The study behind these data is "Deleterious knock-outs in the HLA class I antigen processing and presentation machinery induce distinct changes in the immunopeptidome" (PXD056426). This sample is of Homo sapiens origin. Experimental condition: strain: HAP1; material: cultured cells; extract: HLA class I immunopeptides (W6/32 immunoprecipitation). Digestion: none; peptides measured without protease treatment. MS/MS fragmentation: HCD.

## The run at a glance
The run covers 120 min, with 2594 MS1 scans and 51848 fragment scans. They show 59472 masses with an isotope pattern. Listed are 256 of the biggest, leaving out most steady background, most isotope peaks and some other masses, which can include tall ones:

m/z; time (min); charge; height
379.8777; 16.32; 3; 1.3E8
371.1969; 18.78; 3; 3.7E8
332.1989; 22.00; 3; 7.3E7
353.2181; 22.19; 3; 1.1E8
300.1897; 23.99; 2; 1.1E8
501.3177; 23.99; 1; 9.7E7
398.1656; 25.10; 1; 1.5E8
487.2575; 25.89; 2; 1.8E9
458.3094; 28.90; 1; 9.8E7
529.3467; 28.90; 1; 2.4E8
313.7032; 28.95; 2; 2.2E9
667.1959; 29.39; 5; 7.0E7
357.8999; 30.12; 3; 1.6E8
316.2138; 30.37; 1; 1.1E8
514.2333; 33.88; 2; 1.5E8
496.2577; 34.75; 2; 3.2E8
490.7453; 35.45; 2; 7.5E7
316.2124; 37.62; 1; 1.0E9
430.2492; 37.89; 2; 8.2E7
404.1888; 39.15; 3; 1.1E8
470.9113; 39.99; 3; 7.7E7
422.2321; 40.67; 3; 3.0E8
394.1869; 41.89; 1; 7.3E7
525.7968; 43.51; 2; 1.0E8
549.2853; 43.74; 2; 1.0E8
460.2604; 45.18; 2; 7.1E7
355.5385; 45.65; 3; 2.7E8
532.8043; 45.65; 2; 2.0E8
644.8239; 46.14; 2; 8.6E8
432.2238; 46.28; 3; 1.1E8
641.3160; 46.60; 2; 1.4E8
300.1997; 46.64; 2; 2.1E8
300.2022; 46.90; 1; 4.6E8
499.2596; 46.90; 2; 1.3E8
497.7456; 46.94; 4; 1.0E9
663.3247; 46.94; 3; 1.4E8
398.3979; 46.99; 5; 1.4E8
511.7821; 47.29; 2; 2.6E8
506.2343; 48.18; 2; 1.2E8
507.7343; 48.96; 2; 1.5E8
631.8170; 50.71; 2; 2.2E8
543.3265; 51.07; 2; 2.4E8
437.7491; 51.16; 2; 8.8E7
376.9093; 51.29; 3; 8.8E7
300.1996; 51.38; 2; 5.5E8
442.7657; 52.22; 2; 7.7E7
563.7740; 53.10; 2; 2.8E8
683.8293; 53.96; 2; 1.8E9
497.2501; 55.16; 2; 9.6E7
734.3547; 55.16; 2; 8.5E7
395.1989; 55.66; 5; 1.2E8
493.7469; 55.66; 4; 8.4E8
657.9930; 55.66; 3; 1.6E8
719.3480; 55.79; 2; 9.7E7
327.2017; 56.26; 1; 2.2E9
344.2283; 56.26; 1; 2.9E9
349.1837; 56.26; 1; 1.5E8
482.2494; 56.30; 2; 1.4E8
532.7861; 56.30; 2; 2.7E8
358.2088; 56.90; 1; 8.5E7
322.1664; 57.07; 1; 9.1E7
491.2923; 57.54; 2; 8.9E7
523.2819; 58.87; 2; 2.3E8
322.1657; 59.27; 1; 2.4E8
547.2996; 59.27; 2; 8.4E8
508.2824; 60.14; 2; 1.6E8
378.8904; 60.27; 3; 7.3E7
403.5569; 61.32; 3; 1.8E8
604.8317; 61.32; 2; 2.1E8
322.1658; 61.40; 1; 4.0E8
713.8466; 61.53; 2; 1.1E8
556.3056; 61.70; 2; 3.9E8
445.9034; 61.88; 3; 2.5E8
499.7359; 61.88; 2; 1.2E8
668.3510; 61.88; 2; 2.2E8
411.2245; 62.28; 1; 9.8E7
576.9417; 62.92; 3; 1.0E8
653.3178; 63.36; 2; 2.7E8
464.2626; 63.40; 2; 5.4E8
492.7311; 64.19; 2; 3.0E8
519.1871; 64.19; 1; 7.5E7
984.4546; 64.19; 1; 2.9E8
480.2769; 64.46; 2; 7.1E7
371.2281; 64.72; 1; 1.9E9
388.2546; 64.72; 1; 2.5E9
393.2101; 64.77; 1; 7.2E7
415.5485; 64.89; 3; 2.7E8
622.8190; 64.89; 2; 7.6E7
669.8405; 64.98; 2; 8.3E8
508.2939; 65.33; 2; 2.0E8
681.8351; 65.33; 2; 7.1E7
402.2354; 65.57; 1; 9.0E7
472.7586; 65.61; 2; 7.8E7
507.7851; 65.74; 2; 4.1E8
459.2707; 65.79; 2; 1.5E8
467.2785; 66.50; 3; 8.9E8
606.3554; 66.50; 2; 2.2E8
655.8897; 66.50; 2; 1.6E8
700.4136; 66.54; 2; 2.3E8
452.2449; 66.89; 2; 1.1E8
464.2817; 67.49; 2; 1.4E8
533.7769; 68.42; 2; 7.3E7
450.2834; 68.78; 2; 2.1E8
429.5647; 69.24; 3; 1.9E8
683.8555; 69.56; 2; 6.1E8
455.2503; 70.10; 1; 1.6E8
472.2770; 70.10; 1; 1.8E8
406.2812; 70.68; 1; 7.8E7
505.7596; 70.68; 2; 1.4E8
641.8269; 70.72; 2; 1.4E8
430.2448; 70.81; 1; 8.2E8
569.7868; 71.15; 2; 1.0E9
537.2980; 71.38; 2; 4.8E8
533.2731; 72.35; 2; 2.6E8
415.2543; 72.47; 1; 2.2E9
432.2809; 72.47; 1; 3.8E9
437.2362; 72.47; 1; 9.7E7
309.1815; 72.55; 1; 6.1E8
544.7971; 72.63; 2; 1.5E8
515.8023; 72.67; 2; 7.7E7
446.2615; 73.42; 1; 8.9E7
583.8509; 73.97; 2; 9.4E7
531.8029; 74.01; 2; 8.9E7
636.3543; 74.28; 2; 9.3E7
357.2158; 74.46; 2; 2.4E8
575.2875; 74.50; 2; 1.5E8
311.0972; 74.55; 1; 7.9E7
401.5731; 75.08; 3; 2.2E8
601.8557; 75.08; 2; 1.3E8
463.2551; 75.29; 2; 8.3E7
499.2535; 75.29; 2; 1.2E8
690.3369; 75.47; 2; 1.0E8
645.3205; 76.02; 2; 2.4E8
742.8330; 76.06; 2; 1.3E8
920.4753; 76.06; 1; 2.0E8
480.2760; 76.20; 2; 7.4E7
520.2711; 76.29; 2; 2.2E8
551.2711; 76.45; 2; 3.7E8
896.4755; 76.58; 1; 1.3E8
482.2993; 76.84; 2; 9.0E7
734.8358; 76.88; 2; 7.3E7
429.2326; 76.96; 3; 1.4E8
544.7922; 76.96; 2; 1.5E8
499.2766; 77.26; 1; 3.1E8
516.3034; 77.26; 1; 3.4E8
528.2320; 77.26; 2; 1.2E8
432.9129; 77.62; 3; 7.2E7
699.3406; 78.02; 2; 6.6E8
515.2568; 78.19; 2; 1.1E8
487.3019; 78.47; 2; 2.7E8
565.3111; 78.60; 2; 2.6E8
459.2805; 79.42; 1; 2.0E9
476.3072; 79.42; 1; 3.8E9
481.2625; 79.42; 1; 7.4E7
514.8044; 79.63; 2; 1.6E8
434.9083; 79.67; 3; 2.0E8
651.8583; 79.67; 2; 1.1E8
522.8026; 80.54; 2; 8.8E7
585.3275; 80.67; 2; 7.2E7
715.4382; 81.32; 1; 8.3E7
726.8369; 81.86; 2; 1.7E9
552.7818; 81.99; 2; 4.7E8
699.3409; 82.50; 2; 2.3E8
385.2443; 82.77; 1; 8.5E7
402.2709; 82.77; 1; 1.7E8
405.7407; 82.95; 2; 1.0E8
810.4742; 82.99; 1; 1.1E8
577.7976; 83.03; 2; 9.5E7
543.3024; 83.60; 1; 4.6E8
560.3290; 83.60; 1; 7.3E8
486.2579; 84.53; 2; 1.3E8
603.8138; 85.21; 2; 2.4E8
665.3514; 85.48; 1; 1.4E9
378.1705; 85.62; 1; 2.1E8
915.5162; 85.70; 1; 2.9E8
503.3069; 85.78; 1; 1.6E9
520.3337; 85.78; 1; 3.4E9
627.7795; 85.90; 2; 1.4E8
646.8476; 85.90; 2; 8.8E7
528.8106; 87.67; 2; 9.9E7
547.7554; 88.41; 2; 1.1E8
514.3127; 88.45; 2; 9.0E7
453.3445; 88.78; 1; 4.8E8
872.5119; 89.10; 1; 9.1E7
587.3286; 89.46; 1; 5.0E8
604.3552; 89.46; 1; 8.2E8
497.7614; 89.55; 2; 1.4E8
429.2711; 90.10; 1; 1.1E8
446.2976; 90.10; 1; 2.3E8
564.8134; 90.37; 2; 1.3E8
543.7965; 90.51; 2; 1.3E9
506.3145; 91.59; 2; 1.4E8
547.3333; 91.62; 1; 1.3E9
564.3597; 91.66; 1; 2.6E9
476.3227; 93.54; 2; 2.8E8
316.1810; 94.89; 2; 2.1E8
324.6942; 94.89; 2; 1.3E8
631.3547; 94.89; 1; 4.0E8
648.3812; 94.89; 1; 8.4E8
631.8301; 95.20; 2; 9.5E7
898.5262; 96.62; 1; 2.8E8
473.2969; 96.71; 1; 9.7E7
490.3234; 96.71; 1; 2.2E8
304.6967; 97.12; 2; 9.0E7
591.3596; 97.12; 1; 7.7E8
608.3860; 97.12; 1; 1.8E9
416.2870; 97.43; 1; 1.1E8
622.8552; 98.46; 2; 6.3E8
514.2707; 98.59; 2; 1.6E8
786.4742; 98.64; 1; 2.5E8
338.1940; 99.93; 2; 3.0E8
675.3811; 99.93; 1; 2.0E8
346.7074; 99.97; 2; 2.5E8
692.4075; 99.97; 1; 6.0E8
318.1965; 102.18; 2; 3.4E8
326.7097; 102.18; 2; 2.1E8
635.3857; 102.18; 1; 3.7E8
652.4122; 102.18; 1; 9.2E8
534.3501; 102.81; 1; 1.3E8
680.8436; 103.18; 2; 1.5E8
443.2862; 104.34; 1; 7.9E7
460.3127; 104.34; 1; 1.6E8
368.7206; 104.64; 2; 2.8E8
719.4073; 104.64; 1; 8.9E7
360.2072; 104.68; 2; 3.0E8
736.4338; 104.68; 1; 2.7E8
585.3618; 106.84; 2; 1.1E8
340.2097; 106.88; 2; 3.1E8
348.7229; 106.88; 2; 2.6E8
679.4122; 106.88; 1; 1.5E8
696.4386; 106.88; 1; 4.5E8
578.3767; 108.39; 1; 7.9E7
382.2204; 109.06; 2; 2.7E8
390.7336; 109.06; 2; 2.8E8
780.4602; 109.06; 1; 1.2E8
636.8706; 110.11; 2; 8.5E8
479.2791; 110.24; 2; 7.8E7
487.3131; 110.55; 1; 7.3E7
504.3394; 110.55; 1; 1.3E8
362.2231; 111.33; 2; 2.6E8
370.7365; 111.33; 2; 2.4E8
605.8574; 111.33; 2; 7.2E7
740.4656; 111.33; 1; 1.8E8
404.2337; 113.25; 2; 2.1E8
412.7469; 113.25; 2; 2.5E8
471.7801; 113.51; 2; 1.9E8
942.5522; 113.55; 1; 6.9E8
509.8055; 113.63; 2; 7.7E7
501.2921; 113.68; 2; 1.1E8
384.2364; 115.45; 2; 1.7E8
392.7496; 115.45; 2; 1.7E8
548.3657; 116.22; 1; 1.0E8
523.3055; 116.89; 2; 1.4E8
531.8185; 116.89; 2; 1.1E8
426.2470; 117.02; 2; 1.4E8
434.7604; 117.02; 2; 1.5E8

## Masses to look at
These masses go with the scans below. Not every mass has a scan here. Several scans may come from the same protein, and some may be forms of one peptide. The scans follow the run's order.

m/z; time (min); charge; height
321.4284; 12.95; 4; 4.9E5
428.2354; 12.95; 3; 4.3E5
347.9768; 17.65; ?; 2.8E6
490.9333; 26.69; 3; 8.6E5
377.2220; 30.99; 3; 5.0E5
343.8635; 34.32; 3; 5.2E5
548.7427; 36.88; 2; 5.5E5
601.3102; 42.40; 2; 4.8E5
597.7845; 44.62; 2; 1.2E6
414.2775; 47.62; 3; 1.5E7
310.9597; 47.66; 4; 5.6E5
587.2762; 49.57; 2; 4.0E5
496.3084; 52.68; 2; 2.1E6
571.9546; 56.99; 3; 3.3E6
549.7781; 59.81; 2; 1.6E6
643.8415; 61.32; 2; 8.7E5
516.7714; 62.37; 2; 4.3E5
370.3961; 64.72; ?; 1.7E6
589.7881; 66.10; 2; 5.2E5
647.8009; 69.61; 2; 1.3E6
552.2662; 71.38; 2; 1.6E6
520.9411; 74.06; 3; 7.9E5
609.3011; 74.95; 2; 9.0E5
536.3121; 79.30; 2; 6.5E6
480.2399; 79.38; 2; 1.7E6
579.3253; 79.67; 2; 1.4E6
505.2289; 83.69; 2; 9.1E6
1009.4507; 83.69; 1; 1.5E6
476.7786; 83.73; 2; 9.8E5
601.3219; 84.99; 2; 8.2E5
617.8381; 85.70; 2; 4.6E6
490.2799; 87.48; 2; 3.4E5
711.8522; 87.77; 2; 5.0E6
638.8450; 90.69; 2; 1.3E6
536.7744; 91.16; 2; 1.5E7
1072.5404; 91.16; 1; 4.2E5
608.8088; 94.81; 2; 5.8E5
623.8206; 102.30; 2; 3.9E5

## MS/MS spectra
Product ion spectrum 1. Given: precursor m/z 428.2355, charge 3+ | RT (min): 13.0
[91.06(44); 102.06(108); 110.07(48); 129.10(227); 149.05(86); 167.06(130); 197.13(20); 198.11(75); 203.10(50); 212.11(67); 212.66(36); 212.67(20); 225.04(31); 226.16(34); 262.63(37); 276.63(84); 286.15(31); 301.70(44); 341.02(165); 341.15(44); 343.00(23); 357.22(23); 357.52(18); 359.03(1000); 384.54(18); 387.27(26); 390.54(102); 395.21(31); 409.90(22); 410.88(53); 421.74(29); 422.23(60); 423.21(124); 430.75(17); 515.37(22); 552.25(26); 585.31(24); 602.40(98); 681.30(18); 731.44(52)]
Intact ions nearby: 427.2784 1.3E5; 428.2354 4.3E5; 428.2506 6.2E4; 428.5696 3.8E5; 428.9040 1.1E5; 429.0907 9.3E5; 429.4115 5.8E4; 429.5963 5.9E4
ID: REHEESKRVL (confidence 99%)
Peak identities:
102.06	imm(E)
110.07	imm(H)
203.10	b3-H2O++
212.11	b3++
276.63	b4++
286.15	b2
301.70	y5++
341.15	b5++
357.22	y6-H2O++
387.27	y3
395.21	a3
421.74	y7-H2O++
422.23	precursor-H2O+++
423.21	b3
430.75	y7++
515.37	y4
552.25	b4
602.40	y5
681.30	b5
731.44	y6

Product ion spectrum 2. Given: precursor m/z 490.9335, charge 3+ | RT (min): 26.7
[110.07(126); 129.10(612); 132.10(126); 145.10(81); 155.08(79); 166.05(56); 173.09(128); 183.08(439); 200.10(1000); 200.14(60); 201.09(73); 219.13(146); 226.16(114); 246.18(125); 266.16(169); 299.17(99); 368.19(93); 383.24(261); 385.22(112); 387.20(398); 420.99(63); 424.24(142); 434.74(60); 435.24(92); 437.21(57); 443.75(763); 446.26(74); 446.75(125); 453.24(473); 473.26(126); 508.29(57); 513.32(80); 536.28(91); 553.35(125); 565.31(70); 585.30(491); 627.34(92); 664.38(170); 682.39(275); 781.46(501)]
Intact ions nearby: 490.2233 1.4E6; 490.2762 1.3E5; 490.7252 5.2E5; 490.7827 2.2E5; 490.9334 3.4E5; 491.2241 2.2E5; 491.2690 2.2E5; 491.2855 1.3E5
ID: AELRDQRQGERL (confidence 85%); else something unlisted (confidence 15%)
Peak identities:
132.10	y1
173.09	a2
183.08	b2-H2O
201.09	b2
385.22	LRD internal
424.24	y10+++
434.74	y7-H2O++
435.24	b7++
443.75	y7++
585.30	b5
627.34	y10-NH3++

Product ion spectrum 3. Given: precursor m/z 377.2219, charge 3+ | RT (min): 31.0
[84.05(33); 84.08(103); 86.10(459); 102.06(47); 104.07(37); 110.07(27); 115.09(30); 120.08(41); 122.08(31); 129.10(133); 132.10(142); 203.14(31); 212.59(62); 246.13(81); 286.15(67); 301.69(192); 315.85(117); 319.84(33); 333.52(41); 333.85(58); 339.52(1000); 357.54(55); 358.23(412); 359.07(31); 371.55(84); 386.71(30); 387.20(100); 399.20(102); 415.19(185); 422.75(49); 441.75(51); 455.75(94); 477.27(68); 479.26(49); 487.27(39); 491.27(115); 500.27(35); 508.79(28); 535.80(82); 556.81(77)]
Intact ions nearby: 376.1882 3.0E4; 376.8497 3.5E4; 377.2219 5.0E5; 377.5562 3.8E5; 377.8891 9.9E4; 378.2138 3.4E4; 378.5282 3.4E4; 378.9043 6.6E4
ID: REESRRLAL (confidence 99%)
Peak identities:
84.05	imm(E-H2O)
86.10	imm(L/I)
102.06	imm(E)
132.10	y1
203.14	y2
286.15	b2
358.23	y6++
371.55	precursor-NH3+++
387.20	a3
399.20	b6-NH3++
415.19	b3
422.75	y7++
455.75	b7-NH3++
487.27	y8++
491.27	b8-NH3++

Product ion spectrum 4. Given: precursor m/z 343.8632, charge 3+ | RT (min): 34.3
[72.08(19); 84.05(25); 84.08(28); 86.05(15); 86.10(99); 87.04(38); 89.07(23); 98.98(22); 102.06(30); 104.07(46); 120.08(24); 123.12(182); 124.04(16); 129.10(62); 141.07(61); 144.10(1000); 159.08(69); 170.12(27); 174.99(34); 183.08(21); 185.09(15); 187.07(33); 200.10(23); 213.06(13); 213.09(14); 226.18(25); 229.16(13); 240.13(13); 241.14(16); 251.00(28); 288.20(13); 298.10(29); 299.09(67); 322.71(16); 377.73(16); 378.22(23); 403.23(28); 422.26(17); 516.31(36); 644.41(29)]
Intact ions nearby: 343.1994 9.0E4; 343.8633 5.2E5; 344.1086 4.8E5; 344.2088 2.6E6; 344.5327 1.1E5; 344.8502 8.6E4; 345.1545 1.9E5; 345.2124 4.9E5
ID: GEAQKIDRL (confidence 90%); else GEAQKVERL (confidence 5%)
Peak identities for the leading candidate:
84.05	imm(E-H2O)
84.08	imm(K-NH3)
86.10	imm(L/I)
102.06	imm(E)
159.08	a2
187.07	b2
288.20	y2
322.71	y5++
377.73	y6-H2O++
378.22	y6-NH3++
403.23	y3
422.26	y7++
516.31	y4
644.41	y5

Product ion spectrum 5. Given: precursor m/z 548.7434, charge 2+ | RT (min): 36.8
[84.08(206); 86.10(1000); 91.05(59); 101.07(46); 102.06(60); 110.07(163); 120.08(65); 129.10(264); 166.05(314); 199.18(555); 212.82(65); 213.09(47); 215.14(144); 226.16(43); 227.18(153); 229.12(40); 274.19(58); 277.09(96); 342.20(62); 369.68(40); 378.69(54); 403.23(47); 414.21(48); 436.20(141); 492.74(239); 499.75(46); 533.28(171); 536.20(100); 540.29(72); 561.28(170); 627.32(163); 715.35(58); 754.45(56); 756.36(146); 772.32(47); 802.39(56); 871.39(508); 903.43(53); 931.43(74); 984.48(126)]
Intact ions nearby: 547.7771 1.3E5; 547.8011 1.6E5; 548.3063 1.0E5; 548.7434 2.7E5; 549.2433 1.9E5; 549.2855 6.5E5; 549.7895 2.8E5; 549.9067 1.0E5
ID: REQFPGSEM[Oxidation] (confidence 99%)
Peak identities:
101.07	imm(Q)
102.06	imm(E)
120.08	imm(F)
166.05	y1
277.09	y2-H2O
414.21	b3
533.28	a4
536.20	y5
561.28	b4
715.35	b6
802.39	b7
903.43	a8
931.43	b8

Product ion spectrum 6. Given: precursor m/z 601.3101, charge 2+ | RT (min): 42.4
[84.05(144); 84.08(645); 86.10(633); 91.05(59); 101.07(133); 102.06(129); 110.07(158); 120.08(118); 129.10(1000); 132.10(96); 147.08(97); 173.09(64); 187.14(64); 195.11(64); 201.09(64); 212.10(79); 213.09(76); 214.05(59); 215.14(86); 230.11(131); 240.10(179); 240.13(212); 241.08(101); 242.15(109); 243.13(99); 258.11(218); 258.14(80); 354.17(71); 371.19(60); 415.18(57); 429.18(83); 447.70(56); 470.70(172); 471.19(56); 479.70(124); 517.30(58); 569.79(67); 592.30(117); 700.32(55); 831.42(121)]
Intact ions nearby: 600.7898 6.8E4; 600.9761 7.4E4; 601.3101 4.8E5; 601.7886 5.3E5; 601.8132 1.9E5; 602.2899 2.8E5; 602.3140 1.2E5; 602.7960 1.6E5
ID: QEIGQEKEQL (confidence 90%)
Peak identities:
84.05	imm(E-H2O)
84.08	imm(K-NH3)
86.10	imm(L/I)
101.07	a1
102.06	imm(E)
132.10	y1
230.11	a2
240.10	b2-H2O
241.08	b2-NH3
242.15	y2-H2O
243.13	y2-NH3
258.11	b2
354.17	b3-NH3
371.19	b3
517.30	y4
592.30	precursor-H2O++
831.42	y7

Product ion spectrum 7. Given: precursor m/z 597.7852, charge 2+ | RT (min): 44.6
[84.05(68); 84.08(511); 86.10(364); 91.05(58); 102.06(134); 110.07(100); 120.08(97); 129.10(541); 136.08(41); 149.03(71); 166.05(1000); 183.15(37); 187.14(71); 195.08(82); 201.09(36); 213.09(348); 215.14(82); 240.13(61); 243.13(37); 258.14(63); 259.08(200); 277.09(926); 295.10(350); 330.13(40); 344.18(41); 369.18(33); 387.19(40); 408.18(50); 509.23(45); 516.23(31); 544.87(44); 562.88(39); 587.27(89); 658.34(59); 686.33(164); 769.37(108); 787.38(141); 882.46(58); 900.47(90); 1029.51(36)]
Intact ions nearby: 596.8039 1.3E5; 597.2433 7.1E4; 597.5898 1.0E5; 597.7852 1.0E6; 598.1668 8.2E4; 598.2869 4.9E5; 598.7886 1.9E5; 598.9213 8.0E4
ID: KEEEAVTIEM[Oxidation] (confidence 99%)
Peak identities:
84.05	imm(E-H2O)
84.08	imm(K-NH3)
86.10	imm(L/I)
102.06	imm(E)
166.05	y1
187.14	TI-CO internal
201.09	EA internal
215.14	TI internal
240.13	b2-H2O
243.13	IE internal
258.14	b2
277.09	y2-H2O
295.10	y2
330.13	EEA internal
344.18	y3-CH4SO
369.18	b3-H2O
387.19	b3
408.18	y3
509.23	y4
516.23	b4
587.27	b5
658.34	a6
686.33	b6
769.37	b7-H2O
787.38	b7
882.46	b8-H2O
900.47	b8
1029.51	b9

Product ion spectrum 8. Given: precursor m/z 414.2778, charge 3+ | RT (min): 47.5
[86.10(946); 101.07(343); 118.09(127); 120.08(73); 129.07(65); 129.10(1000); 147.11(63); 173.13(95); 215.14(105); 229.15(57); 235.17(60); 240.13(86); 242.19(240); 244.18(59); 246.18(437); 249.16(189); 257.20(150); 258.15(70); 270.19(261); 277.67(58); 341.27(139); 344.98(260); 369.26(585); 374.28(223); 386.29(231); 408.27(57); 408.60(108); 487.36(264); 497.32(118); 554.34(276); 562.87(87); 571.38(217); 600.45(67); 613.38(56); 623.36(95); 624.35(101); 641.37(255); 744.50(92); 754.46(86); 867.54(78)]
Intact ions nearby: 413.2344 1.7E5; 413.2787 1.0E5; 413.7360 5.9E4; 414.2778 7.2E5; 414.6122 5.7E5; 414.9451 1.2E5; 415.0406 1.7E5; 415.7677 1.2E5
ID: RLVQGSILKKV (confidence 99%)
Peak identities:
86.10	imm(L/I)
101.07	imm(Q)
118.09	y1
229.15	y2-NH3
240.13	GSI-H2O internal
242.19	LK internal
244.18	y4++
246.18	y2
249.16	b4++
257.20	KK internal
258.15	GSI internal
270.19	b2
277.67	b5++
341.27	a3
369.26	b3
374.28	y3
408.27	precursor-H2O+++
408.60	precursor-NH3+++
487.36	y4
497.32	b4
554.34	b5
600.45	y5
613.38	a6
623.36	b6-H2O
624.35	b6-NH3
641.37	b6
744.50	y7
754.46	b7
867.54	b8

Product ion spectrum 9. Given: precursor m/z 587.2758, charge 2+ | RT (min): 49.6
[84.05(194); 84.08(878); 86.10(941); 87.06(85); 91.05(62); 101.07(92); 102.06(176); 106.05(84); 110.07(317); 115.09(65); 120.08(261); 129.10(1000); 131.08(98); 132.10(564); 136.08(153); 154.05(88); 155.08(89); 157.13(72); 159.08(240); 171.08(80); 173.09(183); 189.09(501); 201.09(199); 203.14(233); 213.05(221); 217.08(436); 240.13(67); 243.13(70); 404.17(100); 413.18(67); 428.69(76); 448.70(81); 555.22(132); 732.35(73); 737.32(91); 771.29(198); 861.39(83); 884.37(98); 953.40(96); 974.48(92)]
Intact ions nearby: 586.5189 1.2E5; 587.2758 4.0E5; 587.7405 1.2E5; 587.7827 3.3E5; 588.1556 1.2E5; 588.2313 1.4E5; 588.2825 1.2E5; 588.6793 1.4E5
ID: SEDSSHQISAL (confidence 95%)
Peak identities:
84.05	imm(E-H2O)
86.10	imm(L/I)
101.07	imm(Q)
102.06	imm(E)
110.07	imm(H)
132.10	y1
189.09	a2
203.14	y2
217.08	b2
771.29	b7
884.37	b8
953.40	b9-H2O

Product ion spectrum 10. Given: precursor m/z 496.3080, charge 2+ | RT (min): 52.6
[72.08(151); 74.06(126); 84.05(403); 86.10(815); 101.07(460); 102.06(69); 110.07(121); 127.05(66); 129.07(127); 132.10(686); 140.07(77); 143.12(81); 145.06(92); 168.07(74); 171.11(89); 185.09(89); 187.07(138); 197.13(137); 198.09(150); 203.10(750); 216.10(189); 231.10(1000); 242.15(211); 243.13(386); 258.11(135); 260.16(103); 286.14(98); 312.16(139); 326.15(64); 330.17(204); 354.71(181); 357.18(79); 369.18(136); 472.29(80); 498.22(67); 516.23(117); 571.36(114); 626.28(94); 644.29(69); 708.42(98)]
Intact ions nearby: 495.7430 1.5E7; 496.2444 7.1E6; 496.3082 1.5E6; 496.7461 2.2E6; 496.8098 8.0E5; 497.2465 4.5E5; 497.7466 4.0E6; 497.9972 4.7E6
ID: not identified

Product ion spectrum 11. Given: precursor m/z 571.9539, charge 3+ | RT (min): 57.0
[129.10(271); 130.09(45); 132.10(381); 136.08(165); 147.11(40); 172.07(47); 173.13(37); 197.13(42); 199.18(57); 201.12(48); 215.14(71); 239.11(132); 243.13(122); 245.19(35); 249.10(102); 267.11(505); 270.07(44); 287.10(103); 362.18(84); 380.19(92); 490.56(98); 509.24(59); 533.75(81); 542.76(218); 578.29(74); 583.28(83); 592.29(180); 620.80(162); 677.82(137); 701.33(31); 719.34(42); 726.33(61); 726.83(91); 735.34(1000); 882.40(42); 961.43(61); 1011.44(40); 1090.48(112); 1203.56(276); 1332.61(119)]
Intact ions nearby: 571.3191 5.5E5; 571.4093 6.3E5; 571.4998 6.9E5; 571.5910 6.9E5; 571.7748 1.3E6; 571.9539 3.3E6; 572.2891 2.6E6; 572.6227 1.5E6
ID: HEIESGRTSSVGNDIL (confidence 99%)
Peak identities:
132.10	y1
172.07	GN internal
215.14	EI-CO internal
239.11	a2
243.13	EI internal
245.19	y2
249.10	b2-H2O
267.11	b2
287.10	GND internal
362.18	b3-H2O
380.19	b3
509.24	b4
533.75	b10-H2O++
542.76	b10++
583.28	b11-H2O++
592.29	b11++
620.80	b12++
677.82	b13++
726.33	b14-H2O++
726.83	b14-NH3++
735.34	b14++

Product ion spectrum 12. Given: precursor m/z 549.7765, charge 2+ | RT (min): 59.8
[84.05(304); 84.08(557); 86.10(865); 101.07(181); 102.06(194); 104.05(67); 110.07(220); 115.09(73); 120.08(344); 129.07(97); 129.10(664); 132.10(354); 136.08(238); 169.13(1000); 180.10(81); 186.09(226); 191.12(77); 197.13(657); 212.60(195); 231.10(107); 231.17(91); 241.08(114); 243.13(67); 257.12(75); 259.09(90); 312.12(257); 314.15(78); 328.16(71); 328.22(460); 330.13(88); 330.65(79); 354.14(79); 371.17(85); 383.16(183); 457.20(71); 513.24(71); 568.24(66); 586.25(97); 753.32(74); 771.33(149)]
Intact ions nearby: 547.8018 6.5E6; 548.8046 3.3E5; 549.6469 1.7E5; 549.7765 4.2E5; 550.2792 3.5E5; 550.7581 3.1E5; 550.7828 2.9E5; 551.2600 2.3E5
ID: EEAAGQGQPVL (confidence 99%)
Peak identities:
84.05	imm(E-H2O)
86.10	imm(L/I)
101.07	imm(Q)
102.06	a1
132.10	y1
231.10	a2
231.17	y2
241.08	b2-H2O
257.12	AGQ internal
259.09	b2
312.12	b3-H2O
314.15	QGQ internal
328.16	AAGQ internal
328.22	y3
330.13	b3
371.17	GQGQ internal
383.16	b4-H2O
568.24	b6-H2O
586.25	b6
753.32	b8-H2O
771.33	b8

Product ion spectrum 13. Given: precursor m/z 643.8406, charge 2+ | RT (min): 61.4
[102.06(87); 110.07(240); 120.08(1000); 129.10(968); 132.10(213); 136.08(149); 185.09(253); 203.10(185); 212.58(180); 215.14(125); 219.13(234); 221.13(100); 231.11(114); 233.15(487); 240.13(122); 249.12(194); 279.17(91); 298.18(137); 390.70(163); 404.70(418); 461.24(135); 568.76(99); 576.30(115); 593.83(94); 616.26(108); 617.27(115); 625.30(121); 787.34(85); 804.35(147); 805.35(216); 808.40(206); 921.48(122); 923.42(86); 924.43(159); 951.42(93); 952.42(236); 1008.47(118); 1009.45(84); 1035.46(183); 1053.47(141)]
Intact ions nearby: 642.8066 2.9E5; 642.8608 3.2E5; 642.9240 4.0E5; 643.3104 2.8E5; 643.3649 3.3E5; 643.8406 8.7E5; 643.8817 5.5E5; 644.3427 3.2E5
ID: KEIENGHIFTV (confidence 70%); else something unlisted (confidence 30%)
Peak identities:
102.06	imm(E)
110.07	imm(H)
120.08	imm(F)
219.13	y2
240.13	b2-H2O
404.70	b7++
461.24	b8++
576.30	b10-H2O++
808.40	b7
921.48	b8

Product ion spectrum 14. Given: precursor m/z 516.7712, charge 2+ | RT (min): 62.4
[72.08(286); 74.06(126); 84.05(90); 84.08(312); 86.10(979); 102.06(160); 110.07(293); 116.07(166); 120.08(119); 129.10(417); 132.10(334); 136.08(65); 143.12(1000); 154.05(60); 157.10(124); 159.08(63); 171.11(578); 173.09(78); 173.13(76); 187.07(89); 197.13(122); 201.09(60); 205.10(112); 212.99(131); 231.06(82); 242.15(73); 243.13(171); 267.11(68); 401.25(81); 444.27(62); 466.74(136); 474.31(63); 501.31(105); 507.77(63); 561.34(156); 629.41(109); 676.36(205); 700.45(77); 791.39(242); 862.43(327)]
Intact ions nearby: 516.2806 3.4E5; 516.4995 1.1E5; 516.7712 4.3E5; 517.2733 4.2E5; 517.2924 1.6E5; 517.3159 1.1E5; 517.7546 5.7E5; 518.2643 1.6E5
ID: GLADDSVRSL (confidence 99%)
Peak identities:
72.08	imm(V)
86.10	imm(L/I)
132.10	y1
143.12	a2
159.08	AD-CO internal
171.11	b2
187.07	AD internal
231.06	DD internal
242.15	b3
474.31	y4
507.77	precursor-H2O++
561.34	y5
676.36	y6
791.39	y7
862.43	y8

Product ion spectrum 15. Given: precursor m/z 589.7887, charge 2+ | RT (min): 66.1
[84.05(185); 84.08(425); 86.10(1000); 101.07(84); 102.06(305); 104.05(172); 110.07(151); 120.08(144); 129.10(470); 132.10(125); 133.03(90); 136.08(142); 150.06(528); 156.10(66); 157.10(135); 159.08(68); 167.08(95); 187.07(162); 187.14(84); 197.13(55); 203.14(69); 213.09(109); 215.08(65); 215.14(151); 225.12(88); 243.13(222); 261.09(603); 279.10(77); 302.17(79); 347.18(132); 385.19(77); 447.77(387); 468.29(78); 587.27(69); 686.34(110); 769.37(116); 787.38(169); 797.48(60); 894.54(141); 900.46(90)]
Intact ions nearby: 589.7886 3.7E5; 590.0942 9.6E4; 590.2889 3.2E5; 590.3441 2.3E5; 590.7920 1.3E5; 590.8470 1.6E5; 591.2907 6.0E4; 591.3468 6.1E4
Compared with scan 7, the neutral mass is about 15.99 Da lighter. Shared peaks include that scan's b5, b6, b7 and b8. Moved by the same mass: that scan's y1 to 150.06, y2 to 279.10.
ID: KEEEAVTIEM (confidence 99%)
Peak identities:
84.05	imm(E-H2O)
84.08	imm(K-NH3)
86.10	imm(L/I)
102.06	imm(E)
104.05	imm(M)
150.06	y1
187.14	TI-CO internal
197.13	TI-H2O internal
215.14	TI internal
225.12	IE-H2O internal
243.13	IE internal
261.09	y2-H2O
279.10	y2
385.19	b7-H2O++
587.27	b5
686.34	b6
769.37	b7-H2O
787.38	b7
900.46	b8

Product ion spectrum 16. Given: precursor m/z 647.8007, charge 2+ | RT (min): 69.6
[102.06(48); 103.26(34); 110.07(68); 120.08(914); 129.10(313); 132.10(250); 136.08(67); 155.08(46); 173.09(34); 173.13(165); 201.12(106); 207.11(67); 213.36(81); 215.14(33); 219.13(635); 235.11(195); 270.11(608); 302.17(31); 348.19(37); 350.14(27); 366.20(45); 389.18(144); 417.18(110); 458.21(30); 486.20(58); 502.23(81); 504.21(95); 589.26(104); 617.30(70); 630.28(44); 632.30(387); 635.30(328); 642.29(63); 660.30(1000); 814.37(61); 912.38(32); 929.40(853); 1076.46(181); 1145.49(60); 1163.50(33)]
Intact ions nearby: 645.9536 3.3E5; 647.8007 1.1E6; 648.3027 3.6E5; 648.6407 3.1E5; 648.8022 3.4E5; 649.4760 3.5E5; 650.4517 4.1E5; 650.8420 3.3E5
ID: RESESAPGDFSL (confidence 99%)
Peak identities:
102.06	imm(E)
120.08	imm(F)
132.10	y1
155.08	PG internal
201.12	y2-H2O
207.11	FS-CO internal
219.13	y2
235.11	FS internal
270.11	PGD internal
348.19	y3-H2O
350.14	DFS internal
366.20	y3
417.18	PGDF internal
502.23	b4
504.21	PGDFS internal
589.26	b5
617.30	y6-H2O
632.30	a6
635.30	y6
642.29	b6-H2O
660.30	b6
814.37	b8
929.40	b9
1076.46	b10
1145.49	b11-H2O
1163.50	b11

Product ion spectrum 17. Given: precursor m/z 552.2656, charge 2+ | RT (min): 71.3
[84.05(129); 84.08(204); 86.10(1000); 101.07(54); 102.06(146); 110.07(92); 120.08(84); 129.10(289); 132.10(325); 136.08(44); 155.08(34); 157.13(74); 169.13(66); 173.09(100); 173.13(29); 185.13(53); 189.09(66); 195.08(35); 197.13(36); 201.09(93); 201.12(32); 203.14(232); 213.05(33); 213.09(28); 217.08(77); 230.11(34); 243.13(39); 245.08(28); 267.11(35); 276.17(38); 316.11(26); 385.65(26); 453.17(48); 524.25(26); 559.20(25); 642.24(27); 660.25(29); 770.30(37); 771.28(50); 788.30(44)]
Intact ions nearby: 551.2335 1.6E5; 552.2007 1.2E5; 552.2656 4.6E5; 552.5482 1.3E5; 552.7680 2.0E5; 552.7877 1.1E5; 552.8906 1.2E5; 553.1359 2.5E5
ID: AEDENTQIAL (confidence 99%)
Peak identities:
84.05	imm(E-H2O)
86.10	imm(L/I)
101.07	imm(Q)
102.06	imm(E)
132.10	y1
173.09	a2
185.13	y2-H2O
201.09	b2
203.14	y2
217.08	ED-CO internal
230.11	TQ internal
245.08	ED internal
316.11	b3
559.20	b5
642.24	b6-H2O
660.25	b6
770.30	b7-H2O
771.28	b7-NH3
788.30	b7

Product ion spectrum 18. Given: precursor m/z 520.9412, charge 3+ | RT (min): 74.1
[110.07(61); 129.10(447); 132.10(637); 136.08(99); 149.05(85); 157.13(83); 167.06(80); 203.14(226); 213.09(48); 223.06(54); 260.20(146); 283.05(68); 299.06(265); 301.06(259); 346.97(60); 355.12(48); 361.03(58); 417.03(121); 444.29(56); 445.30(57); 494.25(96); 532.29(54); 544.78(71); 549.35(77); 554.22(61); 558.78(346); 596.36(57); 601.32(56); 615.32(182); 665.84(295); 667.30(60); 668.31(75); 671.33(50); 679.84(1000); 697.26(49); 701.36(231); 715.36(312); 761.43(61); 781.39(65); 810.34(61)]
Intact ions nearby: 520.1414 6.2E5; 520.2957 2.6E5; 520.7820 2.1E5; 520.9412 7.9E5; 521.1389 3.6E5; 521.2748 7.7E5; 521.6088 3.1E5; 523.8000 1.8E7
ID: REFVPSRDEIEAL (confidence 99%)
Peak identities:
132.10	y1
203.14	y2
494.25	b8++
532.29	b4
558.78	b9++
615.32	b10++
671.33	y6-H2O
679.84	b11++
715.36	b12++

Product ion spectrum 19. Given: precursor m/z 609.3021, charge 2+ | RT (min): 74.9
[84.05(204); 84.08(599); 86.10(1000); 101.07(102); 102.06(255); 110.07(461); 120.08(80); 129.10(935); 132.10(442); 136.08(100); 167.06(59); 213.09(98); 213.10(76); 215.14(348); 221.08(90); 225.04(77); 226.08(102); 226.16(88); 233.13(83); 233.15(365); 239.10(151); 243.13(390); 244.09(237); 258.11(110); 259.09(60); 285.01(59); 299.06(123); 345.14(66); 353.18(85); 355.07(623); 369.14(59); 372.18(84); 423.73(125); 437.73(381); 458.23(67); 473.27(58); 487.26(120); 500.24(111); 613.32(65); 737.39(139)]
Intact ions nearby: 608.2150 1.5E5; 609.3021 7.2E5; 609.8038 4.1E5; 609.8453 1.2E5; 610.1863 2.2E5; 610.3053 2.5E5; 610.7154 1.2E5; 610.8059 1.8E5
ID: LEEQLENETL (confidence 99%)
Peak identities:
84.05	imm(E-H2O)
86.10	imm(L/I)
101.07	imm(Q)
102.06	imm(E)
132.10	y1
215.14	a2
233.15	y2
243.13	b2
345.14	NET internal
372.18	b3
458.23	y4-H2O
500.24	b4
613.32	b5

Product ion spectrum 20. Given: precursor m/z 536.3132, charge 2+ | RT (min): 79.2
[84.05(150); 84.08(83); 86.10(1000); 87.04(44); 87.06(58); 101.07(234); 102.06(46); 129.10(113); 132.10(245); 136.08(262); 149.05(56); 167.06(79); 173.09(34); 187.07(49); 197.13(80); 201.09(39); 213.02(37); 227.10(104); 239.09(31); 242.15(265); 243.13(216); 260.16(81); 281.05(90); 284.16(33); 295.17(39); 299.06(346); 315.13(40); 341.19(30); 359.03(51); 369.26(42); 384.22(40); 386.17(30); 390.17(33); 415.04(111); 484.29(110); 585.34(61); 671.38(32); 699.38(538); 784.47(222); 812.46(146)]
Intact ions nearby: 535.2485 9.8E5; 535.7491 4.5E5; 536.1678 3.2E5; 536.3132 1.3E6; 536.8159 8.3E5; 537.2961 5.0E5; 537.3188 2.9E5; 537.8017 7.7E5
ID: RVLDTNIQL (confidence 99%)
Peak identities:
84.05	imm(Q-NH3)
86.10	imm(L/I)
87.06	imm(N)
101.07	imm(Q)
132.10	y1
242.15	y2-H2O
243.13	y2-NH3
260.16	y2
284.16	b5-H2O++
341.19	b6-H2O++
369.26	b3
484.29	b4
585.34	b5
671.38	a6
699.38	b6
784.47	a7
812.46	b7

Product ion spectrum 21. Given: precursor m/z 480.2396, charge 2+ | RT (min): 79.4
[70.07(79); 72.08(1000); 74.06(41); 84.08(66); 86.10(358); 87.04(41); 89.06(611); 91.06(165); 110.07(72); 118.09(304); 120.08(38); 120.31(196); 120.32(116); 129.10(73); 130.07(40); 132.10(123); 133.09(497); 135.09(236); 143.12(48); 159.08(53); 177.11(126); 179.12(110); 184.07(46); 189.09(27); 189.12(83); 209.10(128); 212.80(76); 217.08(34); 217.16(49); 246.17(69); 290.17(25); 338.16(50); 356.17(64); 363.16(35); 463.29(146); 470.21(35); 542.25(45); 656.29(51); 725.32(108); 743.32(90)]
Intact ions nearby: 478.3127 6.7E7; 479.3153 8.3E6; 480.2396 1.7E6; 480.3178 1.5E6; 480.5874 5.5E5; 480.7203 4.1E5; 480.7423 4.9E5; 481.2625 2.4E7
ID: HAFWGGSVV (confidence 90%)
Peak identities:
72.08	imm(V)
110.07	imm(H)
118.09	y1
120.08	imm(F)
209.10	b2
217.16	y2
338.16	b3-H2O
356.17	b3
363.16	b7-H2O++
542.25	b4
656.29	b6
725.32	b7-H2O
743.32	b7

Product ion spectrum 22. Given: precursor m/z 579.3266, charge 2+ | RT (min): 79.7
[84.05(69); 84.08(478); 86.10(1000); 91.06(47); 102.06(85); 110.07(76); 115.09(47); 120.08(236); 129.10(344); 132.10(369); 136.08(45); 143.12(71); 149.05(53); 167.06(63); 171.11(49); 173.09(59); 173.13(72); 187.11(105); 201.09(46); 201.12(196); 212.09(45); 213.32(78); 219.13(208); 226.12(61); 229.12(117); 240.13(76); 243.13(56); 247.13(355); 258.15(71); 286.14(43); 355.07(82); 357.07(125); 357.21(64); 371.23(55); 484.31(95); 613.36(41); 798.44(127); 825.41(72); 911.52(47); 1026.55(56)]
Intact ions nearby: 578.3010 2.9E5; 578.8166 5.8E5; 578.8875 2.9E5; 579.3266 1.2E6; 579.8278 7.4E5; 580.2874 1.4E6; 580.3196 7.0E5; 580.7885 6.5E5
ID: KEIIEQGIDL (confidence 99%)
Peak identities:
84.05	imm(E-H2O)
84.08	imm(K-NH3)
86.10	imm(L/I)
102.06	imm(E)
132.10	y1
143.12	GI-CO internal
171.11	GI internal
229.12	y2-H2O
240.13	b2-H2O
243.13	EI internal
247.13	y2
258.15	b2
286.14	GID internal
371.23	b3
484.31	b4
613.36	b5
798.44	b7
911.52	b8
1026.55	b9

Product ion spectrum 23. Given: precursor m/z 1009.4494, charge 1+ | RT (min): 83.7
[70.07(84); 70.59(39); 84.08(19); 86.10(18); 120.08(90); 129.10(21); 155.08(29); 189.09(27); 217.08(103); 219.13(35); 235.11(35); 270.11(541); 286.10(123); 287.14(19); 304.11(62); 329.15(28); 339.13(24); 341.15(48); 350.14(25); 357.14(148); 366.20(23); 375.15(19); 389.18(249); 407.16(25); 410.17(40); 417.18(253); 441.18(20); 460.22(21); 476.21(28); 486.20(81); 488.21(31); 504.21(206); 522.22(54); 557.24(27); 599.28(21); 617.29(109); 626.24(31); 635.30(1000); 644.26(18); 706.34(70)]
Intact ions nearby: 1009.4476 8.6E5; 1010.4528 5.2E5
Against scan 16, this peptide measures about 285.14 Da lighter. The peaks in common include scan 16's y2, y3 and y6. Shifted by that mass: scan 16's b4 to 217.08 (b2 here), b5 to 304.11 (b3 here), b6 to 375.15 (b4 here), b9 to 644.26 (b7 here).
ID: SESAPGDFSL (confidence 99%)
Peak identities:
70.07	imm(P)
86.10	imm(L/I)
120.08	imm(F)
155.08	PG internal
189.09	a2
217.08	b2
219.13	y2
235.11	FS internal
270.11	PGD internal
304.11	b3
341.15	APGD internal
350.14	DFS internal
366.20	y3
375.15	b4
407.16	GDFS internal
417.18	PGDF internal
504.21	PGDFS internal
617.29	y6-H2O
626.24	b7-H2O
635.30	y6
644.26	b7
706.34	y7

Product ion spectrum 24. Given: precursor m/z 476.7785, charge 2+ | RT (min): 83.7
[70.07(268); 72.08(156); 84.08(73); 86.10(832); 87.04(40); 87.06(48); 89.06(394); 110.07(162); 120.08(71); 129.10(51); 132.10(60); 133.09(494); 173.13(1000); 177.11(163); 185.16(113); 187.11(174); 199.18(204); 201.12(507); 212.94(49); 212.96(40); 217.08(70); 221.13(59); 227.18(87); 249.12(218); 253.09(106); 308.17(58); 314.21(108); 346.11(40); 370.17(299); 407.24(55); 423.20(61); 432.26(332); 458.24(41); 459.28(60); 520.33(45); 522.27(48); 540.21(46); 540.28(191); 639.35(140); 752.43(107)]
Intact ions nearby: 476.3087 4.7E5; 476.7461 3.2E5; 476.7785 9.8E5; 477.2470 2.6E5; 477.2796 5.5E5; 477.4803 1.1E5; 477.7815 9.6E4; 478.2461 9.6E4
ID: SLLVGIHDV (confidence 99%)
Peak identities:
72.08	imm(V)
86.10	imm(L/I)
110.07	imm(H)
173.13	a2
199.18	LL-CO internal
201.12	b2
227.18	LL internal
253.09	HD internal
308.17	GIH internal
314.21	b3
370.17	y3
407.24	VGIH internal
423.20	GIHD internal
522.27	y5-H2O
540.28	y5
639.35	y6
752.43	y7

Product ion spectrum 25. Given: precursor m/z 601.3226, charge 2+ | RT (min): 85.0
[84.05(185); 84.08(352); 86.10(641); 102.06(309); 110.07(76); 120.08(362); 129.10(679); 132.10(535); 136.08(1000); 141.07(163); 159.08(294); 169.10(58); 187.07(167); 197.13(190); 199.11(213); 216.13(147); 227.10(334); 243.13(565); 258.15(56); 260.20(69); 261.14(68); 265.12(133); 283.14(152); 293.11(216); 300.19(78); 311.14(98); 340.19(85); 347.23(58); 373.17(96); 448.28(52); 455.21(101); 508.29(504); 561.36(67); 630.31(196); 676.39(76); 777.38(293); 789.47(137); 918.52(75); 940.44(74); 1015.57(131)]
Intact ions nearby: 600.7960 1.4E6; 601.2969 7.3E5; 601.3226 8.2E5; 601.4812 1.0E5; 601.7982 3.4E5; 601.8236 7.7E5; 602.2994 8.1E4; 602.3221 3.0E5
ID: GEPELDLTSKL (confidence 99%)
Peak identities:
84.05	imm(E-H2O)
84.08	imm(K-NH3)
86.10	imm(L/I)
102.06	imm(E)
132.10	y1
159.08	a2
187.07	b2
260.20	y2
340.19	PEL internal
347.23	y3
448.28	y4
455.21	PELD internal
508.29	y9++
561.36	y5
676.39	y6
789.47	y7
918.52	y8
1015.57	y9
Probable co-eluting peptide: KEDSAVFYEL/2 at m/z 600.80, with b2 258.15, y2 261.14, b3 373.17, b6 630.31, b7 777.38, b8 940.44

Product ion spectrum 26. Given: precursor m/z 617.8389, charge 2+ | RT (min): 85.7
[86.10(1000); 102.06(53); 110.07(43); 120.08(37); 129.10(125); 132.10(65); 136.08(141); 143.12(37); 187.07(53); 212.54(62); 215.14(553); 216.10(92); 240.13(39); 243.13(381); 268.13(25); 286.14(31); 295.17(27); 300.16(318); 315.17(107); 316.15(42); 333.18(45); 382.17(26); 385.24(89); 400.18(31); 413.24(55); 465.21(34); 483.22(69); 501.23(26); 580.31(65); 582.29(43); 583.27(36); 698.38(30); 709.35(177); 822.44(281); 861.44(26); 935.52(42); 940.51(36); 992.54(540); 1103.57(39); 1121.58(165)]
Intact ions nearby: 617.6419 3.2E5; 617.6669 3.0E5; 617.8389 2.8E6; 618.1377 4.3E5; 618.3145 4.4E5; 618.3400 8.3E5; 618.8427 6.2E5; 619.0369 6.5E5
ID: IEGLIEREYL (confidence 99%)
Peak identities:
86.10	imm(L/I)
102.06	imm(E)
132.10	y1
136.08	imm(Y)
187.07	EG internal
215.14	a2
243.13	b2
295.17	y2
300.16	b3
385.24	a4
413.24	b4
580.31	y4
709.35	y5
822.44	y6
935.52	y7
940.51	b8
992.54	y8
1103.57	b9
1121.58	y9

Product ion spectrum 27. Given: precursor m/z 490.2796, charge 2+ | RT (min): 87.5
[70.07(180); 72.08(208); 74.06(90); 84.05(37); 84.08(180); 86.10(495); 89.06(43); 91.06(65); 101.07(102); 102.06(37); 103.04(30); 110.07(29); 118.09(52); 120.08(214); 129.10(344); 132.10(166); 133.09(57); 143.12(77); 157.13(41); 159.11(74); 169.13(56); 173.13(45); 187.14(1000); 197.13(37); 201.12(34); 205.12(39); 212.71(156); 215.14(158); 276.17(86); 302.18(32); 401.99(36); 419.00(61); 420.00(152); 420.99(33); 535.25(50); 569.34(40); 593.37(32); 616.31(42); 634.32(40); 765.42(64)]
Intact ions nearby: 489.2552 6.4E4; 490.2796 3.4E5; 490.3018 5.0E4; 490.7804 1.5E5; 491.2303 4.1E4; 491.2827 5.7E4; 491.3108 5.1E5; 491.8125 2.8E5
ID: TLGDFKSVL (confidence 70%); else something unlisted (confidence 30%)
Peak identities:
72.08	imm(V)
74.06	a1
84.08	imm(K-NH3)
86.10	imm(L/I)
120.08	imm(F)
132.10	y1
187.14	a2
197.13	b2-H2O
215.14	b2
276.17	FK internal
593.37	y5
765.42	y7

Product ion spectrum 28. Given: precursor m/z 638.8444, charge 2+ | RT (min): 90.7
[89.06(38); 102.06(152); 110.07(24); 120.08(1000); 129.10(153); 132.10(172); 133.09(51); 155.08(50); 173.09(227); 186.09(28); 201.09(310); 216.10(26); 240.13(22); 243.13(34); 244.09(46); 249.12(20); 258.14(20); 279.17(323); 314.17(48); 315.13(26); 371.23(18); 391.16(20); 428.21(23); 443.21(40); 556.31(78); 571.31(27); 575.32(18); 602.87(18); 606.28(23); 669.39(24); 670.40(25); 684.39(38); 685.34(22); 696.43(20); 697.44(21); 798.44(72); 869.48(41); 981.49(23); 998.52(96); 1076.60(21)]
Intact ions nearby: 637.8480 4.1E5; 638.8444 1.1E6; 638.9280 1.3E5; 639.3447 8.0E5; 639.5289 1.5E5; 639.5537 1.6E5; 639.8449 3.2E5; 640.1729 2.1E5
ID: AELEKINAEFL (confidence 99%)
Peak identities:
102.06	imm(E)
120.08	imm(F)
132.10	y1
173.09	a2
186.09	NA internal
201.09	b2
240.13	EK-H2O internal
243.13	EL internal
258.14	EK internal
279.17	y2
314.17	b3
315.13	NAE internal
371.23	LEK internal
428.21	INAE internal
443.21	b4
571.31	b5
684.39	b6
798.44	b7
869.48	b8
981.49	b9-NH3
998.52	b9
1076.60	y9

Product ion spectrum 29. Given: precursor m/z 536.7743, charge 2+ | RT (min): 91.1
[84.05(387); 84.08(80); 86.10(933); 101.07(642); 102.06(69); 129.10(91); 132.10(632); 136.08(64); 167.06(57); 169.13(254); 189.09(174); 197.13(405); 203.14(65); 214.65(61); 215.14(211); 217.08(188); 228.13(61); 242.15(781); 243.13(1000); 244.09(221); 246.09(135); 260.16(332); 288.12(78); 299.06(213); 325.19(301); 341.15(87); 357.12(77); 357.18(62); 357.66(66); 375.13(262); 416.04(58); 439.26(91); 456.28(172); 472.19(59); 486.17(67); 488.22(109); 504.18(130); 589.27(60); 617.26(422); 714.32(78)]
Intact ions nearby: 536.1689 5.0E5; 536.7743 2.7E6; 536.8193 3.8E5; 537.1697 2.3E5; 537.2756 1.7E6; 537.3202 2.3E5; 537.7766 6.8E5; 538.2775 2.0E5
ID: IEMNEPVQL (confidence 99%)
Peak identities:
84.05	imm(E-H2O)
86.10	imm(L/I)
101.07	imm(Q)
102.06	imm(E)
132.10	y1
169.13	PV-CO internal
197.13	PV internal
215.14	a2
228.13	VQ internal
242.15	y2-H2O
243.13	b2
244.09	NE internal
246.09	MN internal
260.16	y2
325.19	PVQ internal
341.15	NEP internal
357.12	EMN-H2O internal
375.13	EMN internal
439.26	y4-NH3
456.28	y4
472.19	MNEP internal
488.22	b4
504.18	EMNE internal
589.27	a5
617.26	b5
714.32	b6

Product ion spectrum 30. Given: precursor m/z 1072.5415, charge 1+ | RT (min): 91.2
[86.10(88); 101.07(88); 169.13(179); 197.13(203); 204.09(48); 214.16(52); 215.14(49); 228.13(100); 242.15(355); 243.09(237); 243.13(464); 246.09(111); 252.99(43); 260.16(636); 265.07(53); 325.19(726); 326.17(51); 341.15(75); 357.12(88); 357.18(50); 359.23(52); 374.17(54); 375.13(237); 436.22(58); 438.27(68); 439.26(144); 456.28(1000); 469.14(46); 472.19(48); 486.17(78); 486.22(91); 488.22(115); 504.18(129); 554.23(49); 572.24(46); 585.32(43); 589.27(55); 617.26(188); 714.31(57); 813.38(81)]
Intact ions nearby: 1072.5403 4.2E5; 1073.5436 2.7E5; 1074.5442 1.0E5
The same neutral mass as scan 29, in a different charge state and at about the same time. Shared peaks include that scan's b2, b4, b5, b6, y2 and y4.
ID: IEMNEPVQL (confidence 99%)
Peak identities:
86.10	imm(L/I)
101.07	imm(Q)
169.13	PV-CO internal
197.13	PV internal
215.14	a2
228.13	VQ internal
242.15	y2-H2O
243.13	b2
246.09	MN internal
260.16	y2
325.19	PVQ internal
326.17	EPV internal
341.15	NEP internal
357.12	EMN-H2O internal
359.23	y3
374.17	b3
375.13	EMN internal
438.27	y4-H2O
439.26	y4-NH3
456.28	y4
472.19	MNEP internal
488.22	b4
504.18	EMNE internal
585.32	y5
589.27	a5
617.26	b5
714.31	b6
813.38	b7

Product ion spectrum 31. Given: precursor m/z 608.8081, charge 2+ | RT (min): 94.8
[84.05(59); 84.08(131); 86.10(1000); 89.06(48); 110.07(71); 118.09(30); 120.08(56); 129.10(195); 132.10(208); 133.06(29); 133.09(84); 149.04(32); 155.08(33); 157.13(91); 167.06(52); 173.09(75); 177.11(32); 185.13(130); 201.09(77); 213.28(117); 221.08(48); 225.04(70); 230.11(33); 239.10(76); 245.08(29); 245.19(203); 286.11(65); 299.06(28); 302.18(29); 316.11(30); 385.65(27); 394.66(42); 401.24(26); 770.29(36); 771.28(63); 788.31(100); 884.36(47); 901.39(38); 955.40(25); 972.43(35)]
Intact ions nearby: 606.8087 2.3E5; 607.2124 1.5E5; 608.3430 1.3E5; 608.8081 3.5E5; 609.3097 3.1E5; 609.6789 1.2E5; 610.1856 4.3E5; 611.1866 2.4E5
Relative to scan 17, the neutral mass is about 113.09 Da heavier. Shared peaks include that scan's b2, b3, b7 and y1.
ID: AEDENTQIALL (confidence 99%)
Peak identities:
84.05	imm(E-H2O)
86.10	imm(L/I)
132.10	y1
157.13	IA-CO internal
173.09	a2
185.13	IA internal
201.09	b2
230.11	TQ internal
245.08	ED internal
245.19	y2
316.11	b3
770.29	b7-H2O
771.28	b7-NH3
788.31	b7
884.36	b8-NH3
901.39	b8
955.40	b9-NH3
972.43	b9

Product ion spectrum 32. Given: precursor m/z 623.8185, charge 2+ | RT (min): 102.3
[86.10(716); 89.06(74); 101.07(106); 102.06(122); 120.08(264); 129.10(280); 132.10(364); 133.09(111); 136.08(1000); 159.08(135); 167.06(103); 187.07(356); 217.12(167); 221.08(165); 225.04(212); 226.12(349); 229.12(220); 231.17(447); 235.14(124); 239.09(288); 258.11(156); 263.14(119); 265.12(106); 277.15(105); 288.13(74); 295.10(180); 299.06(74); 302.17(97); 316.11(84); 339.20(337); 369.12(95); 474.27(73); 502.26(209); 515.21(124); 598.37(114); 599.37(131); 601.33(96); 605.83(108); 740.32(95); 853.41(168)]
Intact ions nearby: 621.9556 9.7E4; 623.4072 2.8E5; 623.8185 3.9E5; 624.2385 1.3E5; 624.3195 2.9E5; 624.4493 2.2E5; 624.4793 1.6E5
ID: GEEQAPQLYVL (confidence 90%)
Peak identities:
86.10	imm(L/I)
101.07	imm(Q)
102.06	imm(E)
132.10	y1
136.08	imm(Y)
159.08	a2
187.07	b2
226.12	PQ internal
231.17	y2
235.14	YV-CO internal
258.11	EQ internal
263.14	YV internal
277.15	LY internal
316.11	b3
339.20	PQL internal
502.26	PQLY internal
515.21	b5
601.33	PQLYV internal
740.32	b7
853.41	b8

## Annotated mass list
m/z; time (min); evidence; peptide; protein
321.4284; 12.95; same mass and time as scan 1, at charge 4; REHEESKRVL; VEZT
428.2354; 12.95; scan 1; REHEESKRVL; VEZT
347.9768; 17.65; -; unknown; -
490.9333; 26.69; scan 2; AELRDQRQGERL; GRIPAP1
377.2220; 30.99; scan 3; REESRRLAL; ANKRD17
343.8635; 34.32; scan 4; GEAQKIDRL; ARFGEF1 (or a close relative)
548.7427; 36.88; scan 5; REQFPGSEM[Oxidation]; MYO10
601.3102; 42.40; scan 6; QEIGQEKEQL; GRIPAP1
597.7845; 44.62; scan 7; KEEEAVTIEM[Oxidation]; PCNA
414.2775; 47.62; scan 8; RLVQGSILKKV; PCNA
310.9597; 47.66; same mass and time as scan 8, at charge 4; RLVQGSILKKV; PCNA
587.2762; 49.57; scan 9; SEDSSHQISAL; RABEP1
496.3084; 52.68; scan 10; unknown; -
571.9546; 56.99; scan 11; HEIESGRTSSVGNDIL; GTPBP1
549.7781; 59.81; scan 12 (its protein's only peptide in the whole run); EEAAGQGQPVL; MKNK2 (rests on one peptide)
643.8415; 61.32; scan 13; KEIENGHIFTV (uncertain); CUL3, if the peptide is right
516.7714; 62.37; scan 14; GLADDSVRSL; PREPL
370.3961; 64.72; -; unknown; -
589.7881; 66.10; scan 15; KEEEAVTIEM; PCNA
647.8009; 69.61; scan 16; RESESAPGDFSL; GRB2
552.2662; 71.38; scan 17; AEDENTQIAL; NUBP1
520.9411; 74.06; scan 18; REFVPSRDEIEAL; MYO10
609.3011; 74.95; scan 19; LEEQLENETL; SHTN1
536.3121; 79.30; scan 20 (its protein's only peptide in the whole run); RVLDTNIQL; PPM1M (rests on one peptide)
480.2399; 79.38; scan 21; HAFWGGSVV; ANKRD17
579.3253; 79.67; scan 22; KEIIEQGIDL; ARFGEF1
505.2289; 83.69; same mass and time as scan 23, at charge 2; SESAPGDFSL; GRB2
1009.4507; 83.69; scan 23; SESAPGDFSL; GRB2
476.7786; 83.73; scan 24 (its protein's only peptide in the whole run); SLLVGIHDV; PIP4K2A (or a close relative) (rests on one peptide)
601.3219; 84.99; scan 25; GEPELDLTSKL; GTPBP1
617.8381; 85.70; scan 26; IEGLIEREYL; CUL3
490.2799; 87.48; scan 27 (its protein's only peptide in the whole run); TLGDFKSVL (uncertain); DVL2, if the peptide is right (rests on one peptide)
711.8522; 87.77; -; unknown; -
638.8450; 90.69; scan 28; AELEKINAEFL; RABEP1
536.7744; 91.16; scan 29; IEMNEPVQL; PCNA
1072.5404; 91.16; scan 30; IEMNEPVQL; PCNA
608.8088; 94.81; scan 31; AEDENTQIALL; NUBP1
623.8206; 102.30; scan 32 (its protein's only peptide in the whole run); GEEQAPQLYVL; NEU1 (rests on one peptide)

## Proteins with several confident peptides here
- Scans 2 and 6: 2 peptides of GRIP1-associated protein 1 (GRIPAP1, Q4V328). These scans cover residues 293-304 and 406-415 of its 841 residues.
- Scans 3 and 21: 2 peptides of Ankyrin repeat domain-containing protein 17 (ANKRD17, O75179). These scans cover residues 1469-1477 and 2266-2274 of its 2603 residues.
- Scans 4 and 22: 2 peptides of Brefeldin A-inhibited guanine nucleotide-exchange protein 1 (ARFGEF1, Q9Y6D6). These scans cover residues 699-708 and 792-800 of its 1849 residues. 1 of the peptides could also come from a close relative.
- Scans 5 and 18: 2 peptides of Unconventional myosin-X (MYO10, Q9HD67). These scans cover residues 1657-1665 and 1682-1694 of its 2058 residues.
- Scans 7, 8, 15, 29 and 30: 3 peptides of Proliferating cell nuclear antigen (PCNA, P12004). These scans cover residues 5-15 and 190-205 of its 261 residues.
- Scans 9 and 28: 2 peptides of Rab GTPase-binding effector protein 1 (RABEP1, Q15276). These scans cover residues 19-29 and 589-599 of its 862 residues.
- Scans 11 and 25: 2 peptides of GTP-binding protein 1 (GTPBP1, O00178). These scans cover residues 55-65 and 201-216 of its 669 residues.
- Scans 16 and 23: 2 peptides of Growth factor receptor-bound protein 2 (GRB2, P62993). These scans cover residues 86-97 of its 217 residues.
- Scans 17 and 31: 2 peptides of Cytosolic Fe-S cluster assembly factor NUBP1 (NUBP1, P53384). These scans cover residues 80-90 of its 320 residues.